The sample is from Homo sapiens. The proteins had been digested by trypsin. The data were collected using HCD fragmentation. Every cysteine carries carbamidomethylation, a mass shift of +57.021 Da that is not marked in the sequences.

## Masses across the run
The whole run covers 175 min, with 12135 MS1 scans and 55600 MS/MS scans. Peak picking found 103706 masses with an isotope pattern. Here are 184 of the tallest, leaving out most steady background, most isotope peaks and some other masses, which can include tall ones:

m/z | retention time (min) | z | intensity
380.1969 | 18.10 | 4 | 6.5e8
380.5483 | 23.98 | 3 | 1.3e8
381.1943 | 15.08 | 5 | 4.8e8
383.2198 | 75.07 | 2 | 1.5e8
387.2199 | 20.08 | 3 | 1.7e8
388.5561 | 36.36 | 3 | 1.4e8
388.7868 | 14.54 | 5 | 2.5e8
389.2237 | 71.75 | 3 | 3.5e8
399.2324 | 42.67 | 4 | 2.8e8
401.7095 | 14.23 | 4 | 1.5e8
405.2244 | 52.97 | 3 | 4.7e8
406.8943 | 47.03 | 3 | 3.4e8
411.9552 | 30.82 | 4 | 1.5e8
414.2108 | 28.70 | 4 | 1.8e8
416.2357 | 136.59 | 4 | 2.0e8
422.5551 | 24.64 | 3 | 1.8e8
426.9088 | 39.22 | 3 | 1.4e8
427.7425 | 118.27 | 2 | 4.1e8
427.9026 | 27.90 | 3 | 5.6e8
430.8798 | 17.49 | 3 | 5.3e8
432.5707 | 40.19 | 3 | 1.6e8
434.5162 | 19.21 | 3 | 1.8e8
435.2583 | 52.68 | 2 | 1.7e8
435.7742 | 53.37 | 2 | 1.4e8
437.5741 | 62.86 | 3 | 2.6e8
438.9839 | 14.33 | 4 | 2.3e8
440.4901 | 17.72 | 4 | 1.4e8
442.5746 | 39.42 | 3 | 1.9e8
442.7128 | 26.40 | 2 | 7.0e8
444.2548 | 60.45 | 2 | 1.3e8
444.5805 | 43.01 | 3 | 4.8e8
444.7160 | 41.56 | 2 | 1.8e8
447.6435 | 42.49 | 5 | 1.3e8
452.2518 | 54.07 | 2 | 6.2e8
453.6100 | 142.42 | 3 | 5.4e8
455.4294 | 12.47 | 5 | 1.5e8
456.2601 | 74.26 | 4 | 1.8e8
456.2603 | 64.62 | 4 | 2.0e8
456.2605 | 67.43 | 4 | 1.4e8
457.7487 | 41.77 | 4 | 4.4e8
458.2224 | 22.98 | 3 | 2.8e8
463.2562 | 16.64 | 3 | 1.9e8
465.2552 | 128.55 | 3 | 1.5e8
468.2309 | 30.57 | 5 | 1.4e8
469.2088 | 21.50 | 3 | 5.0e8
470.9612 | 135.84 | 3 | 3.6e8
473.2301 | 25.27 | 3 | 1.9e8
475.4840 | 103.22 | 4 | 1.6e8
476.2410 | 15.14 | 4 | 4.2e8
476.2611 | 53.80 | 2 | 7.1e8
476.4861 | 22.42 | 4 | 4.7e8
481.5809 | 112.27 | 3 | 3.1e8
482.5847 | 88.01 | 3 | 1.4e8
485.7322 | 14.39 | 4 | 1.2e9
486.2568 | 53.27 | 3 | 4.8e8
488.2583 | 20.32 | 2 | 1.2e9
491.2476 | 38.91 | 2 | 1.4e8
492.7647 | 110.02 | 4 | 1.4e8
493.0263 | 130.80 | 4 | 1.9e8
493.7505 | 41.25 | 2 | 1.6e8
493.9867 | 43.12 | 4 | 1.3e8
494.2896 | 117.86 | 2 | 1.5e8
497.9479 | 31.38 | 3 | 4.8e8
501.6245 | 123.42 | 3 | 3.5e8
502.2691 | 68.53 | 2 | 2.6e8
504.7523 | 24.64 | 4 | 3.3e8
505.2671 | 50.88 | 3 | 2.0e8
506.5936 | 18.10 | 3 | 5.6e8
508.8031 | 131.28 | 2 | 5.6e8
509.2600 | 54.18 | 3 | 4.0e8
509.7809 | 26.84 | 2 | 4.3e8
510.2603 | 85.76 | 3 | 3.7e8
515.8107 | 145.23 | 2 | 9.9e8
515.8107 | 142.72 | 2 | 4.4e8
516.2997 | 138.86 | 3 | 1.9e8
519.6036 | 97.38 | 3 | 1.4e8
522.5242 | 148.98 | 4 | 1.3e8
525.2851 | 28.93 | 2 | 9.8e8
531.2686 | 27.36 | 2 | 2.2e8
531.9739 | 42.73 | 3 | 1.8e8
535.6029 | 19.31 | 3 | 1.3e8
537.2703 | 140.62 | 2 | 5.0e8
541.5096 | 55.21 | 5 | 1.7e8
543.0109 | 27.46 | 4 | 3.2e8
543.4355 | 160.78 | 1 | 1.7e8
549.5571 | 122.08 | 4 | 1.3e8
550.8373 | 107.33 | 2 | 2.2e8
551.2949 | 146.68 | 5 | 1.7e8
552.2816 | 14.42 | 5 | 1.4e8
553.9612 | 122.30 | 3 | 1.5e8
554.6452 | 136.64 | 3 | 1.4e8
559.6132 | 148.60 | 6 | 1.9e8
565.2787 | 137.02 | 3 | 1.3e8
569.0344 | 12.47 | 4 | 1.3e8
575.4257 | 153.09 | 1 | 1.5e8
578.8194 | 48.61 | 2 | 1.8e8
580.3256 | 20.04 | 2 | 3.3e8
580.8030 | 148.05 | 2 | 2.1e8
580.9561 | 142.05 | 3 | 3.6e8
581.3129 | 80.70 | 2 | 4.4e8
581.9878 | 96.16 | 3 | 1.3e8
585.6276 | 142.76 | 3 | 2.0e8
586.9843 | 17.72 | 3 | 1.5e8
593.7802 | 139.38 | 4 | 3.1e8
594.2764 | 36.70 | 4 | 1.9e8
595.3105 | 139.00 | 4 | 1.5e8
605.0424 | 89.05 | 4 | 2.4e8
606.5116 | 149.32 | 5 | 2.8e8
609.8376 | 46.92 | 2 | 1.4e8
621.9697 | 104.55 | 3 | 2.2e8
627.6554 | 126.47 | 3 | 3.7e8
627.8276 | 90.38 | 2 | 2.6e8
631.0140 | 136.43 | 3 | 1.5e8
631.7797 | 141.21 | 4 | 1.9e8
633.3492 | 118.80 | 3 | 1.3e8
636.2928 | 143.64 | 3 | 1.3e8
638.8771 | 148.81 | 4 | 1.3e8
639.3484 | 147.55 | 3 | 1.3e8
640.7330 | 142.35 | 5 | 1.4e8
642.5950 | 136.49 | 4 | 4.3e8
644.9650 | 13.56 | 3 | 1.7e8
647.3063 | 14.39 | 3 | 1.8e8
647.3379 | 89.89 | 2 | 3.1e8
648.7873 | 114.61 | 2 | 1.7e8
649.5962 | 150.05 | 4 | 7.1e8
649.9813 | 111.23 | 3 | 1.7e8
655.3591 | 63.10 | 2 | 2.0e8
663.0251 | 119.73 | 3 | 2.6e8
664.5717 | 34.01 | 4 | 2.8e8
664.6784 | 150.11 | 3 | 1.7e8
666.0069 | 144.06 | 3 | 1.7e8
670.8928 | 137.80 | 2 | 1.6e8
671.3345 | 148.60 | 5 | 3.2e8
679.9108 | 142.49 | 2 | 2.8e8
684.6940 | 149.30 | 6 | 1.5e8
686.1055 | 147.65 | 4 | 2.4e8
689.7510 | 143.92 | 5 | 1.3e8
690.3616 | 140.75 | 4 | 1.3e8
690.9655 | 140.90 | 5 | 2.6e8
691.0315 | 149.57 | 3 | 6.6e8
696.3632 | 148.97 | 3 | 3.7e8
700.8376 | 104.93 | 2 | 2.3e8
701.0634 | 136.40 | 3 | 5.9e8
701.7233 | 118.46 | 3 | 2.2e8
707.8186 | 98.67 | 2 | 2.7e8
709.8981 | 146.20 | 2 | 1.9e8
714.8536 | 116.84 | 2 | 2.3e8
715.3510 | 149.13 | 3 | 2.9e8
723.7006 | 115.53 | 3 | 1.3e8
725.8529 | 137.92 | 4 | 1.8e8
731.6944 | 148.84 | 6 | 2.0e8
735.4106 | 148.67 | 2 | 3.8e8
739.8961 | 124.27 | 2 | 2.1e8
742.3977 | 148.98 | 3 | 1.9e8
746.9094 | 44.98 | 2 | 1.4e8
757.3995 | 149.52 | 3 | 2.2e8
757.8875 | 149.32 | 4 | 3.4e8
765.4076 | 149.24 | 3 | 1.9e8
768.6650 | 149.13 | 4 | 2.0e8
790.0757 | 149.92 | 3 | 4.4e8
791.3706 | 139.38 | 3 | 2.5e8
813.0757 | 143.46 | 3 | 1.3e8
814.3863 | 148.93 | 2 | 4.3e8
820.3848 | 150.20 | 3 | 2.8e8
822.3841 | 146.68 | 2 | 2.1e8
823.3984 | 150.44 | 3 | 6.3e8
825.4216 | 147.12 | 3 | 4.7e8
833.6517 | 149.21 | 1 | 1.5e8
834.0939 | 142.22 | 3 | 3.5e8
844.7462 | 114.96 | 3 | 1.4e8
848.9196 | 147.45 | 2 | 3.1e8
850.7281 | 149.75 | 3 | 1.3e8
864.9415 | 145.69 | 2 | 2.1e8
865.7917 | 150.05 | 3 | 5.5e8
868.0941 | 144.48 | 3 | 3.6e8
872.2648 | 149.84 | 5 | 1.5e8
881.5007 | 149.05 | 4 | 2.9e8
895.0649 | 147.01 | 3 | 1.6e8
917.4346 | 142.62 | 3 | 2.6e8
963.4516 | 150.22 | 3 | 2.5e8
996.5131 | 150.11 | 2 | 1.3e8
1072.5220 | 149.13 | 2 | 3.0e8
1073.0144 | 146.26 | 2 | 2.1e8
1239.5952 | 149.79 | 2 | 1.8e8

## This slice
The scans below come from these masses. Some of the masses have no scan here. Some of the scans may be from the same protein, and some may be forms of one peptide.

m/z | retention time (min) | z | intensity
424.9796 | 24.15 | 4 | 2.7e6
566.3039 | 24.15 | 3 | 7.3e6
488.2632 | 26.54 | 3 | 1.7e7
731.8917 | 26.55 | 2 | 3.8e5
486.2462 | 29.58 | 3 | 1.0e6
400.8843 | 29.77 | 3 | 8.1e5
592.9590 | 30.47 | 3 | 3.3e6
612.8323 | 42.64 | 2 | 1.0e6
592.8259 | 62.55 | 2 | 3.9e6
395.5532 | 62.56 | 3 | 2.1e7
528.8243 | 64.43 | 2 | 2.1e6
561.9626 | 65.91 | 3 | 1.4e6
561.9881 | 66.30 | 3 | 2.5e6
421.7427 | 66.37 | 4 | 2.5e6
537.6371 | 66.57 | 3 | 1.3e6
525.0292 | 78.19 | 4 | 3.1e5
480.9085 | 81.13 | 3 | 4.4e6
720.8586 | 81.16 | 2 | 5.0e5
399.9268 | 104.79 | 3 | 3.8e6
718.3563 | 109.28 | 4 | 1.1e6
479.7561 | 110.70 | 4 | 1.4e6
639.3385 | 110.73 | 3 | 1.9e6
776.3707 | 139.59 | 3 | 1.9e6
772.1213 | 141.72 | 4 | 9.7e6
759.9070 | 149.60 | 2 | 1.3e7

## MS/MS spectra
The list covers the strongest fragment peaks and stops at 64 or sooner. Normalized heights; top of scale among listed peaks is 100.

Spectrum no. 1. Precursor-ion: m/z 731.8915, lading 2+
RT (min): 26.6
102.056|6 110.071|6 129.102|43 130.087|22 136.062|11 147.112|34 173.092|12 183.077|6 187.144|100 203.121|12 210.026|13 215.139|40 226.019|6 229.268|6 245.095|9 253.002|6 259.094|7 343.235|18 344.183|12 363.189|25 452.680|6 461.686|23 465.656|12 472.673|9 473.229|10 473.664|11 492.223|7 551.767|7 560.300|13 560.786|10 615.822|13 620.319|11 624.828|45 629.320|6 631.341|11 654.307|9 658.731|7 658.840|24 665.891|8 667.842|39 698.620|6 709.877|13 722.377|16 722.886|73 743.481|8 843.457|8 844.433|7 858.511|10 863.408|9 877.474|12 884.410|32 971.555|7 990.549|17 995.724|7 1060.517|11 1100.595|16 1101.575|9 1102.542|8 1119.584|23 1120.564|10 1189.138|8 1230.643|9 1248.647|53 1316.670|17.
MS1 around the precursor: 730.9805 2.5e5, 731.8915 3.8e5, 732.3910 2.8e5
Top hit: TIEELTRKESEK
Posterior probability: 0.99
Protein: Optineurin (OPTN, Q96CV9)
Ions assigned:
imm E: 102.06
y(1)-H2O+: 129.10
y(1)-NH3+: 130.09
y(1)+: 147.11
a(2)+: 187.14
b(2)+: 215.14
internal-EE: 259.09
b(3)+: 344.18
y(3)+: 363.19
b(4)+: 473.23
y(4)+: 492.22
y(9)++: 560.30
y(10)-H2O++: 615.82
y(5)+: 620.32
y(10)++: 624.83
b(11)++: 658.84
precursor-H2O++: 722.89
b(7)+: 843.46
y(7)+: 877.47
b(8)+: 971.56
y(8)+: 990.55
b(9)+: 1100.60
y(9)-H2O+: 1101.58
y(9)+: 1119.58
y(10)-H2O+: 1230.64
y(10)+: 1248.65
b(11)+: 1316.67

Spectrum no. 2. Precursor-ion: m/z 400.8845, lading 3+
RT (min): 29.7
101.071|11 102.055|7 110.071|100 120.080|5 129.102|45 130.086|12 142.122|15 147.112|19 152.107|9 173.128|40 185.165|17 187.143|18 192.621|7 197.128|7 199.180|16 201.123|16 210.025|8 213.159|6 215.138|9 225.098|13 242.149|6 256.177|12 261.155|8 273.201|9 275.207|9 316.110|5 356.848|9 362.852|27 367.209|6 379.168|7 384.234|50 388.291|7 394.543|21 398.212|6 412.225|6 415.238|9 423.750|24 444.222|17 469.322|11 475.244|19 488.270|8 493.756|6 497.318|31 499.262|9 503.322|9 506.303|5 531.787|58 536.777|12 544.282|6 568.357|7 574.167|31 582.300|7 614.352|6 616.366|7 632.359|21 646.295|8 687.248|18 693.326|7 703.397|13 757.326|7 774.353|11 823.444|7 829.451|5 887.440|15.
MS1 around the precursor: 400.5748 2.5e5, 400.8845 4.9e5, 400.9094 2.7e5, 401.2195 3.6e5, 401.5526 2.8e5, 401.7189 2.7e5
Top hit: LTVLQM[+15.9949]THNK
Posterior probability: 0.99
Protein: Optineurin (OPTN, Q96CV9)
Ions assigned:
imm Q: 101.07
imm H: 110.07
y(1)-H2O+: 129.10
y(1)-NH3+: 130.09
y(1)+: 147.11
a(2)+: 187.14
b(2)-H2O+: 197.13
b(2)+: 215.14
y(2)+: 261.16
y(6)-NH3++: 379.17
y(3)+: 398.21
y(7)-CH4SO++: 412.23
y(7)++: 444.22
y(8)++: 493.76
y(4)+: 499.26
y(9)++: 544.28
y(5)-CH4SO+: 582.30
y(5)+: 646.30
y(6)-NH3+: 757.33
y(6)+: 774.35
y(7)-CH4SO+: 823.44
y(7)+: 887.44
Likely interfering peptide: RVQLAEDLKK, 3+, precursor 400.58. Ions: b(2)+ 256.18, y(2)+ 275.21, b(3)+ 384.23, y(3)+ 388.29, b(4)+ 497.32, b(5)+ 568.36, y(5)+ 632.36, y(6)+ 703.40

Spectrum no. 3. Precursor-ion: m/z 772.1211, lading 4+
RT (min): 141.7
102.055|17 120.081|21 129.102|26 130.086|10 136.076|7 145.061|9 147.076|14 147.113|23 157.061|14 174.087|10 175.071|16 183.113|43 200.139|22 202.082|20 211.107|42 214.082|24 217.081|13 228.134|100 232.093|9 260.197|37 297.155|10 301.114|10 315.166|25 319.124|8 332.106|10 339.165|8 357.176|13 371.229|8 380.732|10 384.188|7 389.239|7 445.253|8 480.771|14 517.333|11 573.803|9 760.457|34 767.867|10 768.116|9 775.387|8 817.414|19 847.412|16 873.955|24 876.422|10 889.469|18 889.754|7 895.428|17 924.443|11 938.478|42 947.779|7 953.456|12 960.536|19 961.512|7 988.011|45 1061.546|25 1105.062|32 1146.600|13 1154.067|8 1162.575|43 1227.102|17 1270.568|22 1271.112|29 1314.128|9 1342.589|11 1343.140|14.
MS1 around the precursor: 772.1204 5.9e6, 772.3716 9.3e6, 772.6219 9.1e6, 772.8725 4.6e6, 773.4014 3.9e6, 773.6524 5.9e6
Top hit: LNSSGSSEDSFVEIRMAEGEAEGSVKEIK
Posterior probability: 0.99
Protein: Optineurin (OPTN, Q96CV9)
Ions assigned:
imm E: 102.06
imm F: 120.08
y(1)-H2O+: 129.10
y(1)-NH3+: 130.09
internal-SG: 145.06
internal-SS-CO: 147.08
y(1)+: 147.11
internal-SS-H2O: 157.06
internal-NS-CO: 174.09
internal-SS: 175.07
a(2)+: 200.14
internal-NS: 202.08
b(2)-NH3+: 211.11
internal-SSG-H2O: 214.08
internal-SE: 217.08
b(2)+: 228.13
internal-SSG: 232.09
y(2)+: 260.20
b(3)-H2O+: 297.16
b(3)+: 315.17
internal-SSGS: 319.12
internal-SED: 332.11
y(3)-H2O+: 371.23
y(7)++: 380.73
b(4)-H2O+: 384.19
y(3)+: 389.24
y(8)++: 445.25
y(9)++: 480.77
y(4)+: 517.33
y(11)++: 573.80
y(7)+: 760.46
precursor-NH3++++: 767.87
precursor-NH3++++ isotope: 768.12
y(21)+++: 775.39
y(15)++: 817.41
y(23)+++: 847.41
y(16)++: 873.96
y(24)+++: 876.42
y(25)+++: 895.43
y(26)+++: 924.44
y(17)++: 938.48
y(27)+++: 953.46
y(9)+: 960.54
y(18)++: 988.01
y(19)++: 1061.55
y(20)++: 1105.06
y(11)+: 1146.60
y(21)-NH3++: 1154.07
y(21)++: 1162.58
y(22)++: 1227.10
y(24)++: 1314.13

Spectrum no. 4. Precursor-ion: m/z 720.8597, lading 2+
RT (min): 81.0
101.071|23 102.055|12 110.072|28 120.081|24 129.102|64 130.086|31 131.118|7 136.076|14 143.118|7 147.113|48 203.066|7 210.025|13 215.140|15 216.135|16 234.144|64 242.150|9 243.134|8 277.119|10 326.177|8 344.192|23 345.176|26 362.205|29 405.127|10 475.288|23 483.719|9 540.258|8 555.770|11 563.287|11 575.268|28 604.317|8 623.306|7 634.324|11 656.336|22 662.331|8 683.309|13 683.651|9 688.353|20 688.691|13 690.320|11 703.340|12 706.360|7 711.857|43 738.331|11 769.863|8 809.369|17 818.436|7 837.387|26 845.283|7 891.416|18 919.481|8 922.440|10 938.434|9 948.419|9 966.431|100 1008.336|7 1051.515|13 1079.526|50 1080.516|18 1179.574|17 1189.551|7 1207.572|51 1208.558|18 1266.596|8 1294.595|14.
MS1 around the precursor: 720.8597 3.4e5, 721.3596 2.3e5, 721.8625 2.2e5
Top hit: EERQFFEIQSK
Posterior probability: 0.99
Protein: Optineurin (OPTN, Q96CV9)
Ions assigned:
imm Q: 101.07
a(1)+: 102.06
imm F: 120.08
y(1)-H2O+: 129.10
y(1)-NH3+: 130.09
y(1)+: 147.11
internal-EI-CO: 215.14
y(2)-H2O+: 216.14
y(2)+: 234.14
internal-IQ: 242.15
internal-EI: 243.13
internal-FE: 277.12
y(3)-H2O+: 344.19
y(3)-NH3+: 345.18
y(3)+: 362.21
y(4)+: 475.29
b(7)++: 483.72
b(8)++: 540.26
y(10)++: 656.34
b(5)+: 690.32
precursor-H2O++: 711.86
b(6)+: 837.39
a(7)+: 938.43
b(7)-H2O+: 948.42
b(7)+: 966.43
a(9)+: 1179.57
b(9)+: 1207.57
b(10)+: 1294.60

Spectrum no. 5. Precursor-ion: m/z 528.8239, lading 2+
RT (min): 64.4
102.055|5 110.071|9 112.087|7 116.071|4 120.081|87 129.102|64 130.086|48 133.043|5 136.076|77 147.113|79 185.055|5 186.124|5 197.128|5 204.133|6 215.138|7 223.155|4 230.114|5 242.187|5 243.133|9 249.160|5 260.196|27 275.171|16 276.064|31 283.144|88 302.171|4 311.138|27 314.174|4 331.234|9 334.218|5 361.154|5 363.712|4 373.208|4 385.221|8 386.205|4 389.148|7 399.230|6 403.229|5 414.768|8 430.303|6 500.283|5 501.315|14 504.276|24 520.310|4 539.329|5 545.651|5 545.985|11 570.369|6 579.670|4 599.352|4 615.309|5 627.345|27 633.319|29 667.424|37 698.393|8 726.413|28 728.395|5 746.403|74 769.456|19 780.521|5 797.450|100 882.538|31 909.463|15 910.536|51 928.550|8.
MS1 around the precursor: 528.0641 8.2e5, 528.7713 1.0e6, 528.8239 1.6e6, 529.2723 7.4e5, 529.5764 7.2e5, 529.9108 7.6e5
Top hit: VERLEVALK
Posterior probability: 0.99
Protein: Optineurin (OPTN, Q96CV9)
Ions assigned:
imm E: 102.06
imm R-NH3: 112.09
y(1)-H2O+: 129.10
y(1)-NH3+: 130.09
y(1)+: 147.11
y(2)-H2O+: 242.19
y(2)+: 260.20
b(5)++: 314.17
y(3)+: 331.23
b(6)++: 363.71
b(3)+: 385.22
b(7)++: 399.23
y(7)++: 414.77
y(4)+: 430.30
precursor-NH3++: 520.31
a(5)+: 599.35
b(5)+: 627.35
b(6)+: 726.41
a(7)+: 769.46
b(7)+: 797.45
a(8)+: 882.54
b(8)+: 910.54

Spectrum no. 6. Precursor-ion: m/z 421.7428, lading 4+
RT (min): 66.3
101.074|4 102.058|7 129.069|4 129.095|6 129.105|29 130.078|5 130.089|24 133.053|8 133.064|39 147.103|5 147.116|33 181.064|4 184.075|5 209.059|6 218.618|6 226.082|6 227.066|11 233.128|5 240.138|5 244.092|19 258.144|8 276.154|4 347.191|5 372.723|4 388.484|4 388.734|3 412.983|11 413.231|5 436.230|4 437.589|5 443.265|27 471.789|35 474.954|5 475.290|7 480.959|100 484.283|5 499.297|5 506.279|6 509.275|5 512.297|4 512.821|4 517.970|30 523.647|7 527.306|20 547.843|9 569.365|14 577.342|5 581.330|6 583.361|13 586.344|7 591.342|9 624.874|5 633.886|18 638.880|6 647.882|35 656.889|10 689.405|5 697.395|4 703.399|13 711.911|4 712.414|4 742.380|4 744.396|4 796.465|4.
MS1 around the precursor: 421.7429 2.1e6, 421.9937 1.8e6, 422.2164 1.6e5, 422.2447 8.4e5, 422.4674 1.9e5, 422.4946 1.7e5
Top hit: DQLRTQVVRLQAEK
Posterior probability: 0.99
Protein: Optineurin (OPTN, Q96CV9)
Ions assigned:
b(2)-H2O+: 226.08
b(2)-NH3+: 227.07
b(2)+: 244.09
y(2)-H2O+: 258.14
y(2)+: 276.15
y(3)+: 347.19
y(6)++: 372.72
y(11)+++: 443.27
y(8)++: 471.79
y(12)+++: 480.96
internal-QLRT: 499.30
y(13)+++: 523.65
y(9)-NH3++: 527.31
y(10)-H2O++: 577.34
y(10)++: 586.34
y(12)-NH3++: 712.41
b(6)+: 742.38

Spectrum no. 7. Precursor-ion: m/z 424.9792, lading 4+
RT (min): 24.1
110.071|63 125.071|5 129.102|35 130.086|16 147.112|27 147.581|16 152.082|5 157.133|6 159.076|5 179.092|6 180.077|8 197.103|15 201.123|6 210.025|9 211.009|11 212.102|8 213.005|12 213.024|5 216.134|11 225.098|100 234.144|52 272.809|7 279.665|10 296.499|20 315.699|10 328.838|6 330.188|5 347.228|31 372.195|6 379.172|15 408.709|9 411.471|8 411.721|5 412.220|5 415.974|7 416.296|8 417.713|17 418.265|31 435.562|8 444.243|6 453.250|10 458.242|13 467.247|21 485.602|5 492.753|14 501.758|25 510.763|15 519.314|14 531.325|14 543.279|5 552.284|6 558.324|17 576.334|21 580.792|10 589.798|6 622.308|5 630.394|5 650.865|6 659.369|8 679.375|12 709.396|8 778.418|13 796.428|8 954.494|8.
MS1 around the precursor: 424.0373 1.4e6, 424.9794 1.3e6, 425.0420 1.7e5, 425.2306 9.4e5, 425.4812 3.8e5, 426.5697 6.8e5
Top hit: HSPGPTRTVSTGTALSK
Posterior probability: 0.99
Protein: Optineurin (OPTN, Q96CV9)
Ions assigned:
imm H: 110.07
y(1)-H2O+: 129.10
y(1)-NH3+: 130.09
y(1)+: 147.11
internal-TG: 159.08
a(2)+: 197.10
y(4)-NH3++: 201.12
y(2)-H2O+: 216.13
b(2)+: 225.10
y(2)+: 234.14
y(6)-H2O++: 279.67
y(7)-H2O++: 330.19
y(3)+: 347.23
b(4)+: 379.17
b(8)-H2O++: 408.71
b(8)++: 417.71
y(4)+: 418.27
b(9)-H2O++: 458.24
b(9)++: 467.25
b(10)-H2O++: 501.76
b(10)++: 510.76
y(5)+: 519.31
b(11)-H2O++: 552.28
y(6)-H2O+: 558.32
y(6)+: 576.33
b(12)-H2O++: 580.79
b(12)++: 589.80
y(13)-H2O++: 650.87
y(7)-H2O+: 659.37
y(14)-H2O++: 679.38

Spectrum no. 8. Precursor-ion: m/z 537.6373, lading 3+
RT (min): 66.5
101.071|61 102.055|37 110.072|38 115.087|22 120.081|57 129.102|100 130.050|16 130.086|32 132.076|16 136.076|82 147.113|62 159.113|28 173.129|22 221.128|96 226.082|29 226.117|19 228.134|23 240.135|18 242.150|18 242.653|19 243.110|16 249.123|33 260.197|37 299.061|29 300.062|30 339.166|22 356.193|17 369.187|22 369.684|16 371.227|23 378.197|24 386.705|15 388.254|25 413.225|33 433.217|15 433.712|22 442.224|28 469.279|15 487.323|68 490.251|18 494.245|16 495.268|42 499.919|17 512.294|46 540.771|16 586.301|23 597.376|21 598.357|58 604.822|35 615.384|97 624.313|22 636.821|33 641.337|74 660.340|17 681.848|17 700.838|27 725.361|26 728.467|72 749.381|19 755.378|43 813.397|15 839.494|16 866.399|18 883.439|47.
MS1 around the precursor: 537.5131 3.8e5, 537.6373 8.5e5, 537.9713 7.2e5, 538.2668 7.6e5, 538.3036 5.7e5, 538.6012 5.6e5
Top hit: QRQVENQLQVQLK
Posterior probability: 0.99
Protein: RING finger protein 214 (RNF214, Q8ND24)
Ions assigned:
a(1)+: 101.07
imm E: 102.06
y(1)-H2O+: 129.10
y(1)-NH3+: 130.09
y(1)+: 147.11
internal-QV: 228.13
internal-QL: 242.15
internal-NQ: 243.11
y(2)+: 260.20
internal-NQL: 356.19
b(6)-H2O++: 369.19
b(6)-NH3++: 369.68
y(3)-NH3+: 371.23
b(6)++: 378.20
y(3)+: 388.25
b(3)+: 413.23
b(7)-H2O++: 433.22
b(7)-NH3++: 433.71
b(7)++: 442.22
internal-QLQV: 469.28
y(4)+: 487.32
b(8)-NH3++: 490.25
b(4)-NH3+: 495.27
b(4)+: 512.29
y(5)-NH3+: 598.36
y(5)+: 615.38
b(5)-NH3+: 624.31
b(5)+: 641.34
y(6)+: 728.47
b(6)+: 755.38
y(7)-NH3+: 839.49
b(7)+: 883.44

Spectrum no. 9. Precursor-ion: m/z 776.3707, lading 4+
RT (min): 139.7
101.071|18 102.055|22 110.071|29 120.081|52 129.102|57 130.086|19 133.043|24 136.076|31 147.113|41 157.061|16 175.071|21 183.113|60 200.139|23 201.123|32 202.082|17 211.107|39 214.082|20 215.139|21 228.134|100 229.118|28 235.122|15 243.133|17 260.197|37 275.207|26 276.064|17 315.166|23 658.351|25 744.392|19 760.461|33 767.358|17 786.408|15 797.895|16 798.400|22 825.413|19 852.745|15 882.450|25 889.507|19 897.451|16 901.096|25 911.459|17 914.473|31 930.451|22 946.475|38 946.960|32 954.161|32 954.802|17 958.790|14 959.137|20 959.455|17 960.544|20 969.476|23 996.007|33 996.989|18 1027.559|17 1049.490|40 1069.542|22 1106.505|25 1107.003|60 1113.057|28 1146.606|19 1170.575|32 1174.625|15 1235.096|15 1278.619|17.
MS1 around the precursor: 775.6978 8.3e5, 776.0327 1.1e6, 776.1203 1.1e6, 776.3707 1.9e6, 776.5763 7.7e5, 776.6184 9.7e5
Top hit: LNSSGSSEDSFVEIRM[+15.9949]AEGEAEGSVKEIK at M+1
Posterior probability: 0.99
Protein: Optineurin (OPTN, Q96CV9)
Ions assigned:
imm E: 102.06
imm F: 120.08
y(1)-H2O+: 129.10
y(1)-NH3+: 130.09
y(1)+: 147.11
internal-SS-H2O: 157.06
internal-SS: 175.07
a(2)+: 200.14
internal-VE-CO: 201.12
internal-NS: 202.08
b(2)-NH3+: 211.11
internal-EI-CO: 215.14
b(2)+: 228.13
internal-VE: 229.12
internal-EI: 243.13
y(2)+: 260.20
b(3)+: 315.17
y(7)+: 760.46
y(15)++: 825.41
y(23)+++: 852.75
y(8)+: 889.51
y(17)-CH4SO++: 914.47
y(17)++: 946.48
y(27)+++: 958.79
y(9)+: 960.54
y(18)++: 996.01
y(19)++: 1069.54
b(21)++: 1107.00
y(20)++: 1113.06
y(11)+: 1146.61
y(21)++: 1170.58
y(22)++: 1235.10
y(23)++: 1278.62

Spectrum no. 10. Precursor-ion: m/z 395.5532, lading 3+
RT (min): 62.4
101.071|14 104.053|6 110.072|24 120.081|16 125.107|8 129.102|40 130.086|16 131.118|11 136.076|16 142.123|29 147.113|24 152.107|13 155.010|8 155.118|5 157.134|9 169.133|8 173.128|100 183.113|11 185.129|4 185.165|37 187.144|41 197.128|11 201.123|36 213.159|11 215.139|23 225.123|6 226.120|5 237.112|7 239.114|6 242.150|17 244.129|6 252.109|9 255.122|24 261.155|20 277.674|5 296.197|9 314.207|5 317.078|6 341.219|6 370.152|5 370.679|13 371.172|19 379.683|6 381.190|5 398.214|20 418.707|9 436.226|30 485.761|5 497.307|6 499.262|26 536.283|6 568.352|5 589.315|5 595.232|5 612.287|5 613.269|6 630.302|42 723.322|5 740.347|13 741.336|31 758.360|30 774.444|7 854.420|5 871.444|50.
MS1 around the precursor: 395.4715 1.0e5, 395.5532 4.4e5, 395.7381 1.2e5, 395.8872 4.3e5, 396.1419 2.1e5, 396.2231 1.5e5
Against scan 2, this peptide measures about 15.99 Da lighter. Recurring here: that scan's b(2)+, y(1)+, y(2)+, y(3)+ and y(4)+. Shifted by that mass, divided by the ion's charge: that scan's y(5)+ to 630.30, y(6)+ to 758.36, y(7)+ to 871.44, y(7)++ to 436.23, y(8)++ to 485.76.
Top hit: LTVLQMTHNK
Posterior probability: 0.99
Protein: Optineurin (OPTN, Q96CV9)
Ions assigned:
imm Q: 101.07
imm M: 104.05
imm H: 110.07
y(1)-H2O+: 129.10
y(1)-NH3+: 130.09
y(1)+: 147.11
internal-TV-CO: 173.13
internal-TV-H2O: 183.11
internal-VL-CO: 185.17
a(2)+: 187.14
b(2)-H2O+: 197.13
internal-TV: 201.12
internal-VL: 213.16
b(2)+: 215.14
internal-TH: 239.11
internal-LQ: 242.15
y(2)-NH3+: 244.13
internal-HN: 252.11
y(2)+: 261.16
b(3)-H2O+: 296.20
b(3)+: 314.21
internal-VLQ: 341.22
internal-MTH: 370.15
y(6)-H2O++: 370.68
y(6)-NH3++: 371.17
y(6)++: 379.68
y(3)-NH3+: 381.19
y(3)+: 398.21
y(7)++: 436.23
y(8)++: 485.76
y(4)+: 499.26
y(9)++: 536.28
y(5)-H2O+: 612.29
y(5)-NH3+: 613.27
y(5)+: 630.30
y(6)-H2O+: 740.35
y(6)-NH3+: 741.34
y(6)+: 758.36
y(7)-NH3+: 854.42
y(7)+: 871.44

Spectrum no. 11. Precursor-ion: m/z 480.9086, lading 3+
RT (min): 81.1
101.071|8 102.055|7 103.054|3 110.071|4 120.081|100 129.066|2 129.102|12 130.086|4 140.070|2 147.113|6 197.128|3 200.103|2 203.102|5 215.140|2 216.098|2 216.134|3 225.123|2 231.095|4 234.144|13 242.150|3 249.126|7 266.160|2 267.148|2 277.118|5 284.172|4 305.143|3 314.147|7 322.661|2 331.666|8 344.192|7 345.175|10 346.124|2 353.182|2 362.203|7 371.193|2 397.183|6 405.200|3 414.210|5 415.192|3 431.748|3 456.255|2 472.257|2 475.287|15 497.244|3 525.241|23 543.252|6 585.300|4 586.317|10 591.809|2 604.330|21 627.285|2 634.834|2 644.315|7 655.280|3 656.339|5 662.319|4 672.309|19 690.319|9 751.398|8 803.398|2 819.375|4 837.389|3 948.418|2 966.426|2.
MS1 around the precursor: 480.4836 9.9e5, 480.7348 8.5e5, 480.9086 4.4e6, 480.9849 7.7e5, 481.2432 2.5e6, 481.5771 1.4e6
Same neutral mass as scan 4, at another charge and at about the same time. Recurring here: scan 4's b(5)+, b(6)+, b(7)+, y(1)+, y(2)+, y(3)+, y(4)+ and y(10)++.
Top hit: EERQFFEIQSK
Posterior probability: 0.99
Protein: Optineurin (OPTN, Q96CV9)
Ions assigned:
imm Q: 101.07
a(1)+: 102.06
imm F: 120.08
y(1)-H2O+: 129.10
y(1)-NH3+: 130.09
y(1)+: 147.11
internal-QS: 216.10
y(2)-H2O+: 216.13
a(2)+: 231.10
y(2)+: 234.14
internal-IQ: 242.15
internal-FE: 277.12
y(3)-H2O+: 344.19
y(3)-NH3+: 345.18
internal-EIQ-H2O: 353.18
y(3)+: 362.20
internal-EIQ: 371.19
b(3)-H2O+: 397.18
internal-ERQ: 414.21
b(3)+: 415.19
y(4)+: 475.29
b(4)-H2O+: 525.24
b(4)+: 543.25
y(5)-H2O+: 586.32
y(5)+: 604.33
y(10)++: 656.34
b(5)-H2O+: 672.31
b(5)+: 690.32
y(6)+: 751.40
b(6)-H2O+: 819.38
b(6)+: 837.39
b(7)-H2O+: 948.42
b(7)+: 966.43

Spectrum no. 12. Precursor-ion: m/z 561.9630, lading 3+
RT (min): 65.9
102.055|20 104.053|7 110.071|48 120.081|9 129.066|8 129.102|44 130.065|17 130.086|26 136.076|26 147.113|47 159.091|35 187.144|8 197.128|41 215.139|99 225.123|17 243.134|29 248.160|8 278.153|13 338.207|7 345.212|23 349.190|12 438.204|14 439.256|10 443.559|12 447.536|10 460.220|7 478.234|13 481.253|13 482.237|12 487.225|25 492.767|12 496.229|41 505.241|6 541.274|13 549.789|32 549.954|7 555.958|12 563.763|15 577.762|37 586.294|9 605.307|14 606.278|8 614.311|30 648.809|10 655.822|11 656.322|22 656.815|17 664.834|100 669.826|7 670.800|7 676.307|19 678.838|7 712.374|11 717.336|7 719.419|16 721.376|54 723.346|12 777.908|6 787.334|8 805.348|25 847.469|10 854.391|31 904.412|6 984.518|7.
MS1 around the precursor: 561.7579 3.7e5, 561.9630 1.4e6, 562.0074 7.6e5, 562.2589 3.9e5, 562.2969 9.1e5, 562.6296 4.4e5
Top hit: ELLTENHQLKEAMK
Posterior probability: 0.99
Protein: Optineurin (OPTN, Q96CV9)
Ions assigned:
a(1)+: 102.06
imm M: 104.05
imm H: 110.07
y(1)-H2O+: 129.10
y(1)-NH3+: 130.09
y(1)+: 147.11
a(2)+: 215.14
b(2)-H2O+: 225.12
b(2)+: 243.13
y(2)+: 278.15
b(3)-H2O+: 338.21
y(3)+: 349.19
b(4)-H2O+: 439.26
y(11)+++: 443.56
y(4)-H2O+: 460.22
y(4)+: 478.23
y(12)+++: 481.25
y(8)++: 492.77
y(9)-NH3++: 541.27
y(9)++: 549.79
precursor-H2O+++: 555.96
y(10)-H2O++: 605.31
y(10)++: 614.31
y(11)-H2O++: 655.82
y(11)-NH3++: 656.32
y(11)++: 664.83
y(12)-H2O++: 712.37
y(12)++: 721.38
y(7)+: 847.47

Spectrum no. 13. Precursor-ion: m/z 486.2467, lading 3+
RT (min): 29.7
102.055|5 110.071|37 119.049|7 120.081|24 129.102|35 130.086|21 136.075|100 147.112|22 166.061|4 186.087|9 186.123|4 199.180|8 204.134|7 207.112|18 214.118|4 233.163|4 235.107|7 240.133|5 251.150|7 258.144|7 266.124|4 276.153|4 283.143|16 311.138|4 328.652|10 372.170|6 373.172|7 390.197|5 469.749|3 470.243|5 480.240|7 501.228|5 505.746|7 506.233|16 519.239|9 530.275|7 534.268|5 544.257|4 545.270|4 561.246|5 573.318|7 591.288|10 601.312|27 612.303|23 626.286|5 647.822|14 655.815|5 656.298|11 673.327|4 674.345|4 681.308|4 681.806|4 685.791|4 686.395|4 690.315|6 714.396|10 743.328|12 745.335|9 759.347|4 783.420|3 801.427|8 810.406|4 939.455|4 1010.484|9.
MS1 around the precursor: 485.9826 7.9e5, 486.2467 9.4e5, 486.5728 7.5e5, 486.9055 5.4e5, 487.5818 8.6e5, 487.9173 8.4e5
Top hit: ERLMALSHENEK
Posterior probability: 0.99
Protein: Optineurin (OPTN, Q96CV9)
Ions assigned:
a(1)+: 102.06
imm H: 110.07
y(1)-H2O+: 129.10
y(1)-NH3+: 130.09
y(1)+: 147.11
y(2)-H2O+: 258.14
y(2)+: 276.15
y(5)++: 328.65
y(6)++: 372.17
y(3)-NH3+: 373.17
y(3)+: 390.20
b(8)++: 469.75
precursor-H2O+++: 480.24
y(4)-H2O+: 501.23
y(4)+: 519.24
b(4)+: 530.28
b(9)++: 534.27
a(5)+: 573.32
b(10)++: 591.29
b(5)+: 601.31
b(11)++: 655.82
y(5)+: 656.30
b(6)+: 714.40
y(6)+: 743.33
b(7)-H2O+: 783.42
b(7)+: 801.43

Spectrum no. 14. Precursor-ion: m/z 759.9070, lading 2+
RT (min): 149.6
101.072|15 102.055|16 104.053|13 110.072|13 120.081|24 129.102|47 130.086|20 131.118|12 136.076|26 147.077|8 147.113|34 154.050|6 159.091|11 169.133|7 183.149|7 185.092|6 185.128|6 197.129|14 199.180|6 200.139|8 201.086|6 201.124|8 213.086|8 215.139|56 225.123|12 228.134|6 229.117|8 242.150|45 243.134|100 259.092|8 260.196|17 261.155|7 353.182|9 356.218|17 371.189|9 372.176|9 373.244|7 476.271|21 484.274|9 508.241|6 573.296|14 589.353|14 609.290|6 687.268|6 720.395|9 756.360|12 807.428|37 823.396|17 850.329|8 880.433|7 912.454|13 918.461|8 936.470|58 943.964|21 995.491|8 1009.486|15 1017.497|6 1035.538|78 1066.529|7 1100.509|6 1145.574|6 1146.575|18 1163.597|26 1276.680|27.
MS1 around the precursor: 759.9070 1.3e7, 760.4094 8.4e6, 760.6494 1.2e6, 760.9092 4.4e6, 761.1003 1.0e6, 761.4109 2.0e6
Top hit: LELQVESMLSEIK
Posterior probability: 0.99
Protein: Optineurin (OPTN, Q96CV9)
Ions assigned:
imm Q: 101.07
imm E: 102.06
imm M: 104.05
y(1)-H2O+: 129.10
y(1)-NH3+: 130.09
y(1)+: 147.11
internal-QV-CO: 200.14
internal-LS: 201.12
a(2)+: 215.14
b(2)-H2O+: 225.12
internal-QV: 228.13
internal-VE: 229.12
internal-LQ: 242.15
b(2)+: 243.13
y(2)+: 260.20
internal-ELQ-H2O: 353.18
b(3)+: 356.22
internal-ELQ: 371.19
y(4)+: 476.27
b(4)+: 484.27
y(10)-H2O++: 573.30
y(5)+: 589.35
y(6)+: 720.40
y(7)+: 807.43
b(8)-H2O+: 912.45
y(8)-H2O+: 918.46
y(8)+: 936.47
y(9)+: 1035.54
y(10)-NH3+: 1146.58
y(10)+: 1163.60
y(11)+: 1276.68

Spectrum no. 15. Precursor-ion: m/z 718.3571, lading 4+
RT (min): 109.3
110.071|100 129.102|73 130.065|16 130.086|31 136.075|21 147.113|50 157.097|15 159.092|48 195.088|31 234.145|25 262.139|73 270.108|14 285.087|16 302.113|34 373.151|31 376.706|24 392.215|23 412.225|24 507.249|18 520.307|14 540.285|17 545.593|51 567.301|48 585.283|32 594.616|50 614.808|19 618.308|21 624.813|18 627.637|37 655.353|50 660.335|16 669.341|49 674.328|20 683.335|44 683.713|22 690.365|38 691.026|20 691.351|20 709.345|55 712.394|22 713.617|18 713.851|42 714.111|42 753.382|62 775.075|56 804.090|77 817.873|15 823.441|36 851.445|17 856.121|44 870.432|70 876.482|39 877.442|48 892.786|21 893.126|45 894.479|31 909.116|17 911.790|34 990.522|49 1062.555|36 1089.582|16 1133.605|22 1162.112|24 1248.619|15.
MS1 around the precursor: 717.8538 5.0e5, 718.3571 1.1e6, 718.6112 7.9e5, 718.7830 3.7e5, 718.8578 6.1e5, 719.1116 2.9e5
Top hit: HGSFLVRESQSHPGDFVLSVRTGDDK
Posterior probability: 0.90
Protein: Tyrosine-protein phosphatase non-receptor type 11 (PTPN11, Q06124)
Ions assigned:
imm H: 110.07
y(1)-H2O+: 129.10
y(1)-NH3+: 130.09
y(1)+: 147.11
b(2)+: 195.09
y(2)+: 262.14
internal-PGD: 270.11
b(14)+++: 507.25
b(15)+++: 545.59
b(16)+++: 594.62
b(11)++: 614.81
b(17)+++: 627.64
b(12)-H2O++: 674.33
b(12)++: 683.34
precursor-H2O++++: 713.85
y(14)++: 753.38
b(24)+++: 870.43
y(8)+: 877.44
y(24)+++: 892.79
y(24)+++ isotope: 893.13
y(25)+++: 911.79
y(9)+: 990.52
y(10)+: 1089.58

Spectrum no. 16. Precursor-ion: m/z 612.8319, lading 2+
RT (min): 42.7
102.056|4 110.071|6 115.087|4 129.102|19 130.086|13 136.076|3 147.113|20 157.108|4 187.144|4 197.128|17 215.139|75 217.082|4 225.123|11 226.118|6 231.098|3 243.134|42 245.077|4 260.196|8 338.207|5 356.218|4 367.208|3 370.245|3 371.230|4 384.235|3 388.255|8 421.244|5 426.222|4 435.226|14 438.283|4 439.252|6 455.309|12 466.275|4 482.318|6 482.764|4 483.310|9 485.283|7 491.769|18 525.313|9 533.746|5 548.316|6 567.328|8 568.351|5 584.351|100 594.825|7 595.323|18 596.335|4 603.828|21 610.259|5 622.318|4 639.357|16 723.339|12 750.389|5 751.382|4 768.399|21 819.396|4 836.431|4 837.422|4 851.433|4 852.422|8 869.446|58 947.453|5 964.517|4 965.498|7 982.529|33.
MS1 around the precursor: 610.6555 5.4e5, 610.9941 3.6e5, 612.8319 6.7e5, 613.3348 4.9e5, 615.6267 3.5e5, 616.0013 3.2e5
Relative to scan 12, this peptide measures about 459.22 Da lighter. Recurring here: that scan's b(2)+ and y(1)+. Moved by the same mass, divided by the ion's charge: that scan's y(7)+ to 388.26 (y(3)+ here), y(11)++ to 435.23 (y(7)++ here), y(12)++ to 491.77 (y(8)++ here).
Top hit: ELLTENHQLK
Posterior probability: 0.99
Protein: Optineurin (OPTN, Q96CV9)
Ions assigned:
a(1)+: 102.06
imm H: 110.07
y(1)-H2O+: 129.10
y(1)-NH3+: 130.09
y(1)+: 147.11
a(2)+: 215.14
b(2)-H2O+: 225.12
internal-TE: 231.10
b(2)+: 243.13
y(2)+: 260.20
b(3)-H2O+: 338.21
b(3)+: 356.22
y(3)-H2O+: 370.25
y(3)-NH3+: 371.23
y(3)+: 388.26
y(7)-H2O++: 426.22
y(7)++: 435.23
b(4)-H2O+: 439.25
y(8)-H2O++: 482.76
y(8)++: 491.77
y(4)+: 525.31
y(9)++: 548.32
precursor-H2O++: 603.83
y(5)+: 639.36
y(6)-H2O+: 750.39
y(6)+: 768.40
b(7)-H2O+: 819.40
y(7)-H2O+: 851.43
y(7)-NH3+: 852.42
y(7)+: 869.45
b(8)-H2O+: 947.45
y(8)-H2O+: 964.52
y(8)-NH3+: 965.50
y(8)+: 982.53

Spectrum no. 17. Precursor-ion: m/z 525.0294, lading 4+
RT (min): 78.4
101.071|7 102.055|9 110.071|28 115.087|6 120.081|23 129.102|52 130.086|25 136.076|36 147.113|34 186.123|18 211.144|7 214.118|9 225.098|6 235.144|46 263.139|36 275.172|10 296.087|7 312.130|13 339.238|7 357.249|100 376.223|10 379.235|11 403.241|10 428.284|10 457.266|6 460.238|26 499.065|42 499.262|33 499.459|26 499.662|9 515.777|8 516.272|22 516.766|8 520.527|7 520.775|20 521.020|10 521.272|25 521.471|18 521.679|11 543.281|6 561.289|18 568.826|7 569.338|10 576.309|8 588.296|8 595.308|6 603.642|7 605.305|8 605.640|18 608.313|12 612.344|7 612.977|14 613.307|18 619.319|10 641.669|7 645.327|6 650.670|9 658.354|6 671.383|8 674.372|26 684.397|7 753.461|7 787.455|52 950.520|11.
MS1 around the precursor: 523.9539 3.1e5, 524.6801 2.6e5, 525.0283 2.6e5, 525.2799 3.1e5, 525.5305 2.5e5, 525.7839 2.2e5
Top hit: NVRDQFNSHIQLVRN[+0.9840]GAK
Posterior probability: 0.70
Other possibilities: NVRDQFNSHIQ[+0.9840]LVRNGAK, probability 0.10; another sequence or form, probability 0.20
Protein: RING finger protein 214 (RNF214, Q8ND24), if the peptide is right
Ions assigned for the first candidate:
imm Q: 101.07
imm H: 110.07
imm F: 120.08
y(1)-H2O+: 129.10
y(1)-NH3+: 130.09
y(1)+: 147.11
a(2)+: 186.12
b(2)+: 214.12
y(3)+: 275.17
internal-VRDQ: 499.26
precursor-H2O++++: 520.53
precursor-NH3++++: 520.78
y(10)++: 568.83
b(15)+++: 608.31
y(11)++: 612.34
b(5)+: 613.31

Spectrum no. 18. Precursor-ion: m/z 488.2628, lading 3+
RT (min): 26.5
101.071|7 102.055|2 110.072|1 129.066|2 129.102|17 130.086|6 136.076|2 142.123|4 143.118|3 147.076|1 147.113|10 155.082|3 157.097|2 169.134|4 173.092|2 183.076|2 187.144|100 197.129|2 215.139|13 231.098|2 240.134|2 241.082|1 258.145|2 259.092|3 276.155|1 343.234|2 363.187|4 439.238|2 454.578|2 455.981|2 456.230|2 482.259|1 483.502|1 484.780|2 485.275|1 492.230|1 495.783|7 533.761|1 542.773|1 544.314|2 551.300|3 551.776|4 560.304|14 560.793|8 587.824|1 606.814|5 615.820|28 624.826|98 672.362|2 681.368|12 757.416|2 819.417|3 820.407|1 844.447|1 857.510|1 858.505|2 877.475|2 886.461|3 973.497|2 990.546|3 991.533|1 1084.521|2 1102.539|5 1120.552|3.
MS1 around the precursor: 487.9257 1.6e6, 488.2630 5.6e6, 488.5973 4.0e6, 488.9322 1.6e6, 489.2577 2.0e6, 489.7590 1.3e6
The same neutral mass as scan 1, in a different charge state and at about the same time. The peaks in common include scan 1's b(2)+, y(1)+, y(3)+, y(4)+, y(7)+, y(9)++ and y(10)++.
Top hit: TIEELTRKESEK
Posterior probability: 0.99
Protein: Optineurin (OPTN, Q96CV9)
Ions assigned:
imm E: 102.06
y(1)-H2O+: 129.10
y(1)-NH3+: 130.09
y(1)+: 147.11
y(3)-H2O++: 173.09
a(2)+: 187.14
b(2)-H2O+: 197.13
b(2)+: 215.14
internal-EE-CO: 231.10
internal-EE-H2O: 241.08
y(2)-H2O+: 258.15
internal-EE: 259.09
y(2)+: 276.16
y(3)+: 363.19
y(7)++: 439.24
y(11)+++: 454.58
precursor-H2O+++: 482.26
y(4)+: 492.23
y(8)++: 495.78
y(9)-H2O++: 551.30
y(9)++: 560.30
y(10)-H2O++: 615.82
y(10)++: 624.83
y(11)-H2O++: 672.36
y(11)++: 681.37
y(7)+: 877.48

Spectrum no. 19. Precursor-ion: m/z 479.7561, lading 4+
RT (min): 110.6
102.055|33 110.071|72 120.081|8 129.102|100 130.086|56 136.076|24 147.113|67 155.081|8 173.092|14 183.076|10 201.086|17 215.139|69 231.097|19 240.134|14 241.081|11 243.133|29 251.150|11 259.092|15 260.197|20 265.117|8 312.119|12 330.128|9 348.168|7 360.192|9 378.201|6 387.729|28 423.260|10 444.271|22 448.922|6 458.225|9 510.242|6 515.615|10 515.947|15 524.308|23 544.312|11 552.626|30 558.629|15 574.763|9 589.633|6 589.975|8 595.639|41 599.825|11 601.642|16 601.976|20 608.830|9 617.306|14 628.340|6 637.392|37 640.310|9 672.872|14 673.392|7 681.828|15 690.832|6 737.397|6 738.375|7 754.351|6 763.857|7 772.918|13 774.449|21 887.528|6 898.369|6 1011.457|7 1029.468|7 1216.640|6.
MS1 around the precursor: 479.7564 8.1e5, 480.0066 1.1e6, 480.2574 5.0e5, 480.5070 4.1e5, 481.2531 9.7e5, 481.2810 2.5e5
Top hit: LEEAEKEAELHLTYLK
Posterior probability: 0.99
Protein: RING finger protein 214 (RNF214, Q8ND24)
Ions assigned:
imm E: 102.06
imm H: 110.07
y(1)-H2O+: 129.10
y(1)-NH3+: 130.09
imm Y: 136.08
y(1)+: 147.11
internal-EA-CO: 173.09
internal-EA-H2O: 183.08
internal-EA: 201.09
a(2)+: 215.14
internal-EE-CO: 231.10
internal-EE-H2O: 241.08
b(2)+: 243.13
internal-LH: 251.15
internal-EE: 259.09
y(2)+: 260.20
internal-TY: 265.12
internal-EEA-H2O: 312.12
internal-EEA: 330.13
internal-LTY-H2O: 360.19
internal-LTY: 378.20
y(6)++: 387.73
y(3)+: 423.26
y(7)++: 444.27
y(11)+++: 448.92
internal-EAEK: 458.23
y(13)+++: 515.62
y(13)+++ isotope: 515.95
y(4)+: 524.31
y(9)++: 544.31
y(14)+++: 558.63
y(10)-H2O++: 599.83
y(15)+++: 601.64
y(15)+++ isotope: 601.98
y(10)++: 608.83
y(5)+: 637.39
b(11)++: 640.31
y(11)++: 672.87
y(12)++: 737.40
b(13)-H2O++: 738.38
y(13)++: 772.92
y(6)+: 774.45
y(7)+: 887.53
b(9)-H2O+: 1011.46
b(9)+: 1029.47

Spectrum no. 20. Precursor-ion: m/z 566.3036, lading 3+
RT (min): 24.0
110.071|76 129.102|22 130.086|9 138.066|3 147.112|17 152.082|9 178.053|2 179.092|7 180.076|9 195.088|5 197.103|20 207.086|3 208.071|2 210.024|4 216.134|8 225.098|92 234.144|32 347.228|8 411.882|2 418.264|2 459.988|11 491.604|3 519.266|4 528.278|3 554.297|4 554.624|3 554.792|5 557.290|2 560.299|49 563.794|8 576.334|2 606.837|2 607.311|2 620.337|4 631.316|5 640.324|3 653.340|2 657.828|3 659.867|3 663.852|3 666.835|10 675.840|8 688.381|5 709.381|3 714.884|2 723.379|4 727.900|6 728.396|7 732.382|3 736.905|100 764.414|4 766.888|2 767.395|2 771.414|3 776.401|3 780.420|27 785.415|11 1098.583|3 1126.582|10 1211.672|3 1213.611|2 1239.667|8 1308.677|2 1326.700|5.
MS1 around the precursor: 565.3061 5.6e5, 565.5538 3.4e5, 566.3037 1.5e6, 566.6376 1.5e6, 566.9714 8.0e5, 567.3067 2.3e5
Same neutral mass as scan 7, in a different charge state and at about the same time. Shared peaks include scan 7's b(2)+, y(1)+, y(2)+, y(3)+, y(4)+ and y(6)+.
Top hit: HSPGPTRTVSTGTALSK
Posterior probability: 0.99
Protein: Optineurin (OPTN, Q96CV9)
Ions assigned:
imm H: 110.07
y(1)-H2O+: 129.10
y(1)-NH3+: 130.09
y(1)+: 147.11
a(2)+: 197.10
b(2)-H2O+: 207.09
y(2)-H2O+: 216.13
b(2)+: 225.10
y(2)+: 234.14
y(3)+: 347.23
y(4)+: 418.26
y(15)+++: 491.60
precursor-H2O+++: 560.30
y(6)+: 576.33
b(13)-H2O++: 631.32
b(13)++: 640.32
y(13)++: 659.87
b(14)-H2O++: 666.84
b(14)++: 675.84
y(14)++: 688.38
b(15)-H2O++: 723.38
y(15)-H2O++: 727.90
y(15)-NH3++: 728.40
b(15)++: 732.38
y(15)++: 736.91
y(8)+: 764.41
b(16)-H2O++: 766.89
b(16)-H2O++ isotope: 767.40
y(16)-H2O++: 771.41
y(16)++: 780.42

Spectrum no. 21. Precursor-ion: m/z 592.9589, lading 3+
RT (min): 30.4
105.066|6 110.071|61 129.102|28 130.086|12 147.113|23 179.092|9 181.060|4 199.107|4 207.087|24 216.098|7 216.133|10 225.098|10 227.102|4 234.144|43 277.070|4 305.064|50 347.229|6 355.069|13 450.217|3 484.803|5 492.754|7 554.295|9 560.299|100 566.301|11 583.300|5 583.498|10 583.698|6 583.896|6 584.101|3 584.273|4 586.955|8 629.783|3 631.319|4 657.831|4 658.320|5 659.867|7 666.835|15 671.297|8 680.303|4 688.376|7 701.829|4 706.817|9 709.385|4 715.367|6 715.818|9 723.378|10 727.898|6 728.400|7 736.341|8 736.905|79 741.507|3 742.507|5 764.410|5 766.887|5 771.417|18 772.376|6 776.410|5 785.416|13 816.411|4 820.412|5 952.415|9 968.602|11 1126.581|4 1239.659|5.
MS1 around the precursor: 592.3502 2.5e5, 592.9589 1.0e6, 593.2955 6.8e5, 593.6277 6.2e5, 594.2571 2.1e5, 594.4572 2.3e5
Compared with scan 20, the neutral mass is about 79.97 Da heavier. Shared peaks include that scan's y(1)+, y(2)+, y(3)+, y(8)+, y(13)++, y(14)++ and y(15)++. Shifted by that mass, divided by the ion's charge: that scan's b(2)+ to 305.06, b(13)++ to 680.30, b(14)++ to 715.82, b(15)++ to 772.38, y(16)++ to 820.41.
Top hit: HS[+79.9663]PGPTRTVSTGTALSK
Posterior probability: 0.99
Protein: Optineurin (OPTN, Q96CV9)
Ions assigned:
imm H: 110.07
y(1)-H2O+: 129.10
y(1)-NH3+: 130.09
y(1)+: 147.11
internal-PT: 199.11
b(2)-H3PO4+: 207.09
y(2)-H2O+: 216.13
y(2)+: 234.14
a(2)+: 277.07
b(2)+: 305.06
y(3)+: 347.23
precursor-H3PO4+++: 560.30
precursor-H2O+++: 586.96
b(12)++: 629.78
b(13)-H3PO4++: 631.32
y(13)++: 659.87
b(14)-H3PO4++: 666.84
b(13)-H2O++: 671.30
b(13)++: 680.30
y(14)++: 688.38
b(14)-H2O++: 706.82
b(7)-H3PO4+: 715.37
b(14)++: 715.82
b(15)-H3PO4++: 723.38
y(15)-H2O++: 727.90
y(15)-NH3++: 728.40
y(15)++: 736.91
y(8)+: 764.41
b(16)-H3PO4++: 766.89
y(16)-H3PO4++: 771.42
b(15)++: 772.38
b(8)-H3PO4+: 816.41
y(16)++: 820.41

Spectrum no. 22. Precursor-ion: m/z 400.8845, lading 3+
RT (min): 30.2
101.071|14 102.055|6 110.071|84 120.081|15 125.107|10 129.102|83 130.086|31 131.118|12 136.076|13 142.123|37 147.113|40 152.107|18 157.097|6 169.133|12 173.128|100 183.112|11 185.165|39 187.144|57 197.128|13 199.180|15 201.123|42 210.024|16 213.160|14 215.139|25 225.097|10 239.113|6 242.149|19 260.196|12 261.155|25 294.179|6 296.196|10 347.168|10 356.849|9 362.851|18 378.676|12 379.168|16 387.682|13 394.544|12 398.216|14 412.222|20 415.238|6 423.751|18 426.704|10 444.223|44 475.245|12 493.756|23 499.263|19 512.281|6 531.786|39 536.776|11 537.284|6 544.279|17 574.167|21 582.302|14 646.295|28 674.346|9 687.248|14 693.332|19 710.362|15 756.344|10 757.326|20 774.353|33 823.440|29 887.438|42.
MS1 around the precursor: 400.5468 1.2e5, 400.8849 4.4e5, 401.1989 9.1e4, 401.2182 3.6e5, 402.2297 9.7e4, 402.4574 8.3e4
Same precursor as scan 2. Shared peaks include scan 2's y(3)+, y(4)+, y(5)+, y(6)+, y(7)+, y(7)++, y(8)++ and y(9)++.
Top hit: LTVLQM[+15.9949]THNK
Posterior probability: 0.99
Protein: Optineurin (OPTN, Q96CV9)
Ions assigned:
imm Q: 101.07
imm H: 110.07
y(1)-H2O+: 129.10
y(1)-NH3+: 130.09
y(1)+: 147.11
internal-TV-CO: 173.13
internal-TV-H2O: 183.11
internal-VL-CO: 185.17
a(2)+: 187.14
b(2)-H2O+: 197.13
internal-TV: 201.12
internal-VL: 213.16
b(2)+: 215.14
internal-TH: 239.11
internal-LQ: 242.15
y(2)+: 261.16
b(3)-H2O+: 296.20
y(6)-H2O++: 378.68
y(6)-NH3++: 379.17
y(6)++: 387.68
y(3)+: 398.22
y(7)-CH4SO++: 412.22
y(7)++: 444.22
y(8)++: 493.76
y(4)+: 499.26
y(9)-CH4SO++: 512.28
y(9)++: 544.28
y(5)-CH4SO+: 582.30
y(5)+: 646.30
y(6)-CH4SO+: 710.36
y(6)-H2O+: 756.34
y(6)-NH3+: 757.33
y(6)+: 774.35
y(7)-CH4SO+: 823.44
y(7)+: 887.44

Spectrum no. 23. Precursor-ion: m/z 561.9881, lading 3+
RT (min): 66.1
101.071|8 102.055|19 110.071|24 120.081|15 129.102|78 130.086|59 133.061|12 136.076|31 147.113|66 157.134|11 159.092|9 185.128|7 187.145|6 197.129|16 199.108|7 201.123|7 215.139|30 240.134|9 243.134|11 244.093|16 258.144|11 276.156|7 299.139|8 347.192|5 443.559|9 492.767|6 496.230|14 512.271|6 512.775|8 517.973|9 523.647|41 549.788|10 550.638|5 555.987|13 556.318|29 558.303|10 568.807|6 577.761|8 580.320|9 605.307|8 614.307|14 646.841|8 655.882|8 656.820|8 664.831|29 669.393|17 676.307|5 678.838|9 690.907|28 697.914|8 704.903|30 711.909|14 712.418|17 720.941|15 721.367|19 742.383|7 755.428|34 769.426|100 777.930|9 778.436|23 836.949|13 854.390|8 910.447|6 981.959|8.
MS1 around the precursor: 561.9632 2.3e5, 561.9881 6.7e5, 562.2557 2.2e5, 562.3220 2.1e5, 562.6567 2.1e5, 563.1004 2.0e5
The same neutral mass as scan 6, in a different charge state and at about the same time. Recurring here: scan 6's b(2)+, b(6)+, y(2)+, y(3)+ and y(13)+++.
Top hit: DQLRTQVVRLQAEK
Posterior probability: 0.90
Protein: Optineurin (OPTN, Q96CV9)
Ions assigned:
imm Q: 101.07
imm E: 102.06
y(1)-H2O+: 129.10
y(1)-NH3+: 130.09
y(1)+: 147.11
b(2)+: 244.09
y(2)-H2O+: 258.14
y(2)+: 276.16
y(3)+: 347.19
y(13)+++: 523.65
precursor-H2O+++: 555.99
precursor-NH3+++: 556.32
y(11)-NH3++: 655.88
b(12)++: 704.90
y(12)-NH3++: 712.42
y(12)++: 720.94
b(6)+: 742.38
b(13)++: 769.43

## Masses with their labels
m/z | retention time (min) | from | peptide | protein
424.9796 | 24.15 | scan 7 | HSPGPTRTVSTGTALSK | OPTN
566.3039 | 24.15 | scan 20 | HSPGPTRTVSTGTALSK | OPTN
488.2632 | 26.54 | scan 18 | TIEELTRKESEK | OPTN
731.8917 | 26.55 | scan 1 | TIEELTRKESEK | OPTN
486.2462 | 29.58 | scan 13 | ERLMALSHENEK | OPTN
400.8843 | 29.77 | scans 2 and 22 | LTVLQM[+15.9949]THNK | OPTN
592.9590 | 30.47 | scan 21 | HS[+79.9663]PGPTRTVSTGTALSK | OPTN
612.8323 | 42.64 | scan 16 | ELLTENHQLK | OPTN
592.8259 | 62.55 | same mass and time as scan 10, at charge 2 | LTVLQMTHNK | OPTN
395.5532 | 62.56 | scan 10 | LTVLQMTHNK | OPTN
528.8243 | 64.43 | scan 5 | VERLEVALK | OPTN
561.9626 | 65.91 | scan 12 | ELLTENHQLKEAMK | OPTN
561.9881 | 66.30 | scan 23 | DQLRTQVVRLQAEK | OPTN
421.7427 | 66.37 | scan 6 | DQLRTQVVRLQAEK | OPTN
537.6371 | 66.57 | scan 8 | QRQVENQLQVQLK | RNF214
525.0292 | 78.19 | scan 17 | NVRDQFNSHIQLVRN[+0.9840]GAK (uncertain) | RNF214, if the peptide is right
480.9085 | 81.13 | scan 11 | EERQFFEIQSK | OPTN
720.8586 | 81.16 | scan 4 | EERQFFEIQSK | OPTN
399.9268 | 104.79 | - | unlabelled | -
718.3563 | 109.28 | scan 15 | HGSFLVRESQSHPGDFVLSVRTGDDK | PTPN11
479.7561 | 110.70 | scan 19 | LEEAEKEAELHLTYLK | RNF214
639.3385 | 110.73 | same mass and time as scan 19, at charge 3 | LEEAEKEAELHLTYLK | RNF214
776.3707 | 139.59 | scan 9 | LNSSGSSEDSFVEIRM[+15.9949]AEGEAEGSVKEIK at M+1 | OPTN
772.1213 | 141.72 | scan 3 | LNSSGSSEDSFVEIRMAEGEAEGSVKEIK | OPTN
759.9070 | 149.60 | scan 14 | LELQVESMLSEIK | OPTN

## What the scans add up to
- Scans 1, 2, 3, 4, 5, 6, 7, 9, 10, 11, 12, 13, 14, 16, 18, 20, 21, 22 and 23: 11 peptides of Optineurin (OPTN, Q96CV9). These scans cover residues 46-59, 81-91, 95-106, 141-154, 168-213, 247-255, 361-373, 386-395 and 406-417 of its 577 residues.
- Scans 8 and 19: 2 peptides of RING finger protein 214 (RNF214, Q8ND24). These scans cover residues 247-259 and 367-382 of its 703 residues. Scan 17 may belong here too.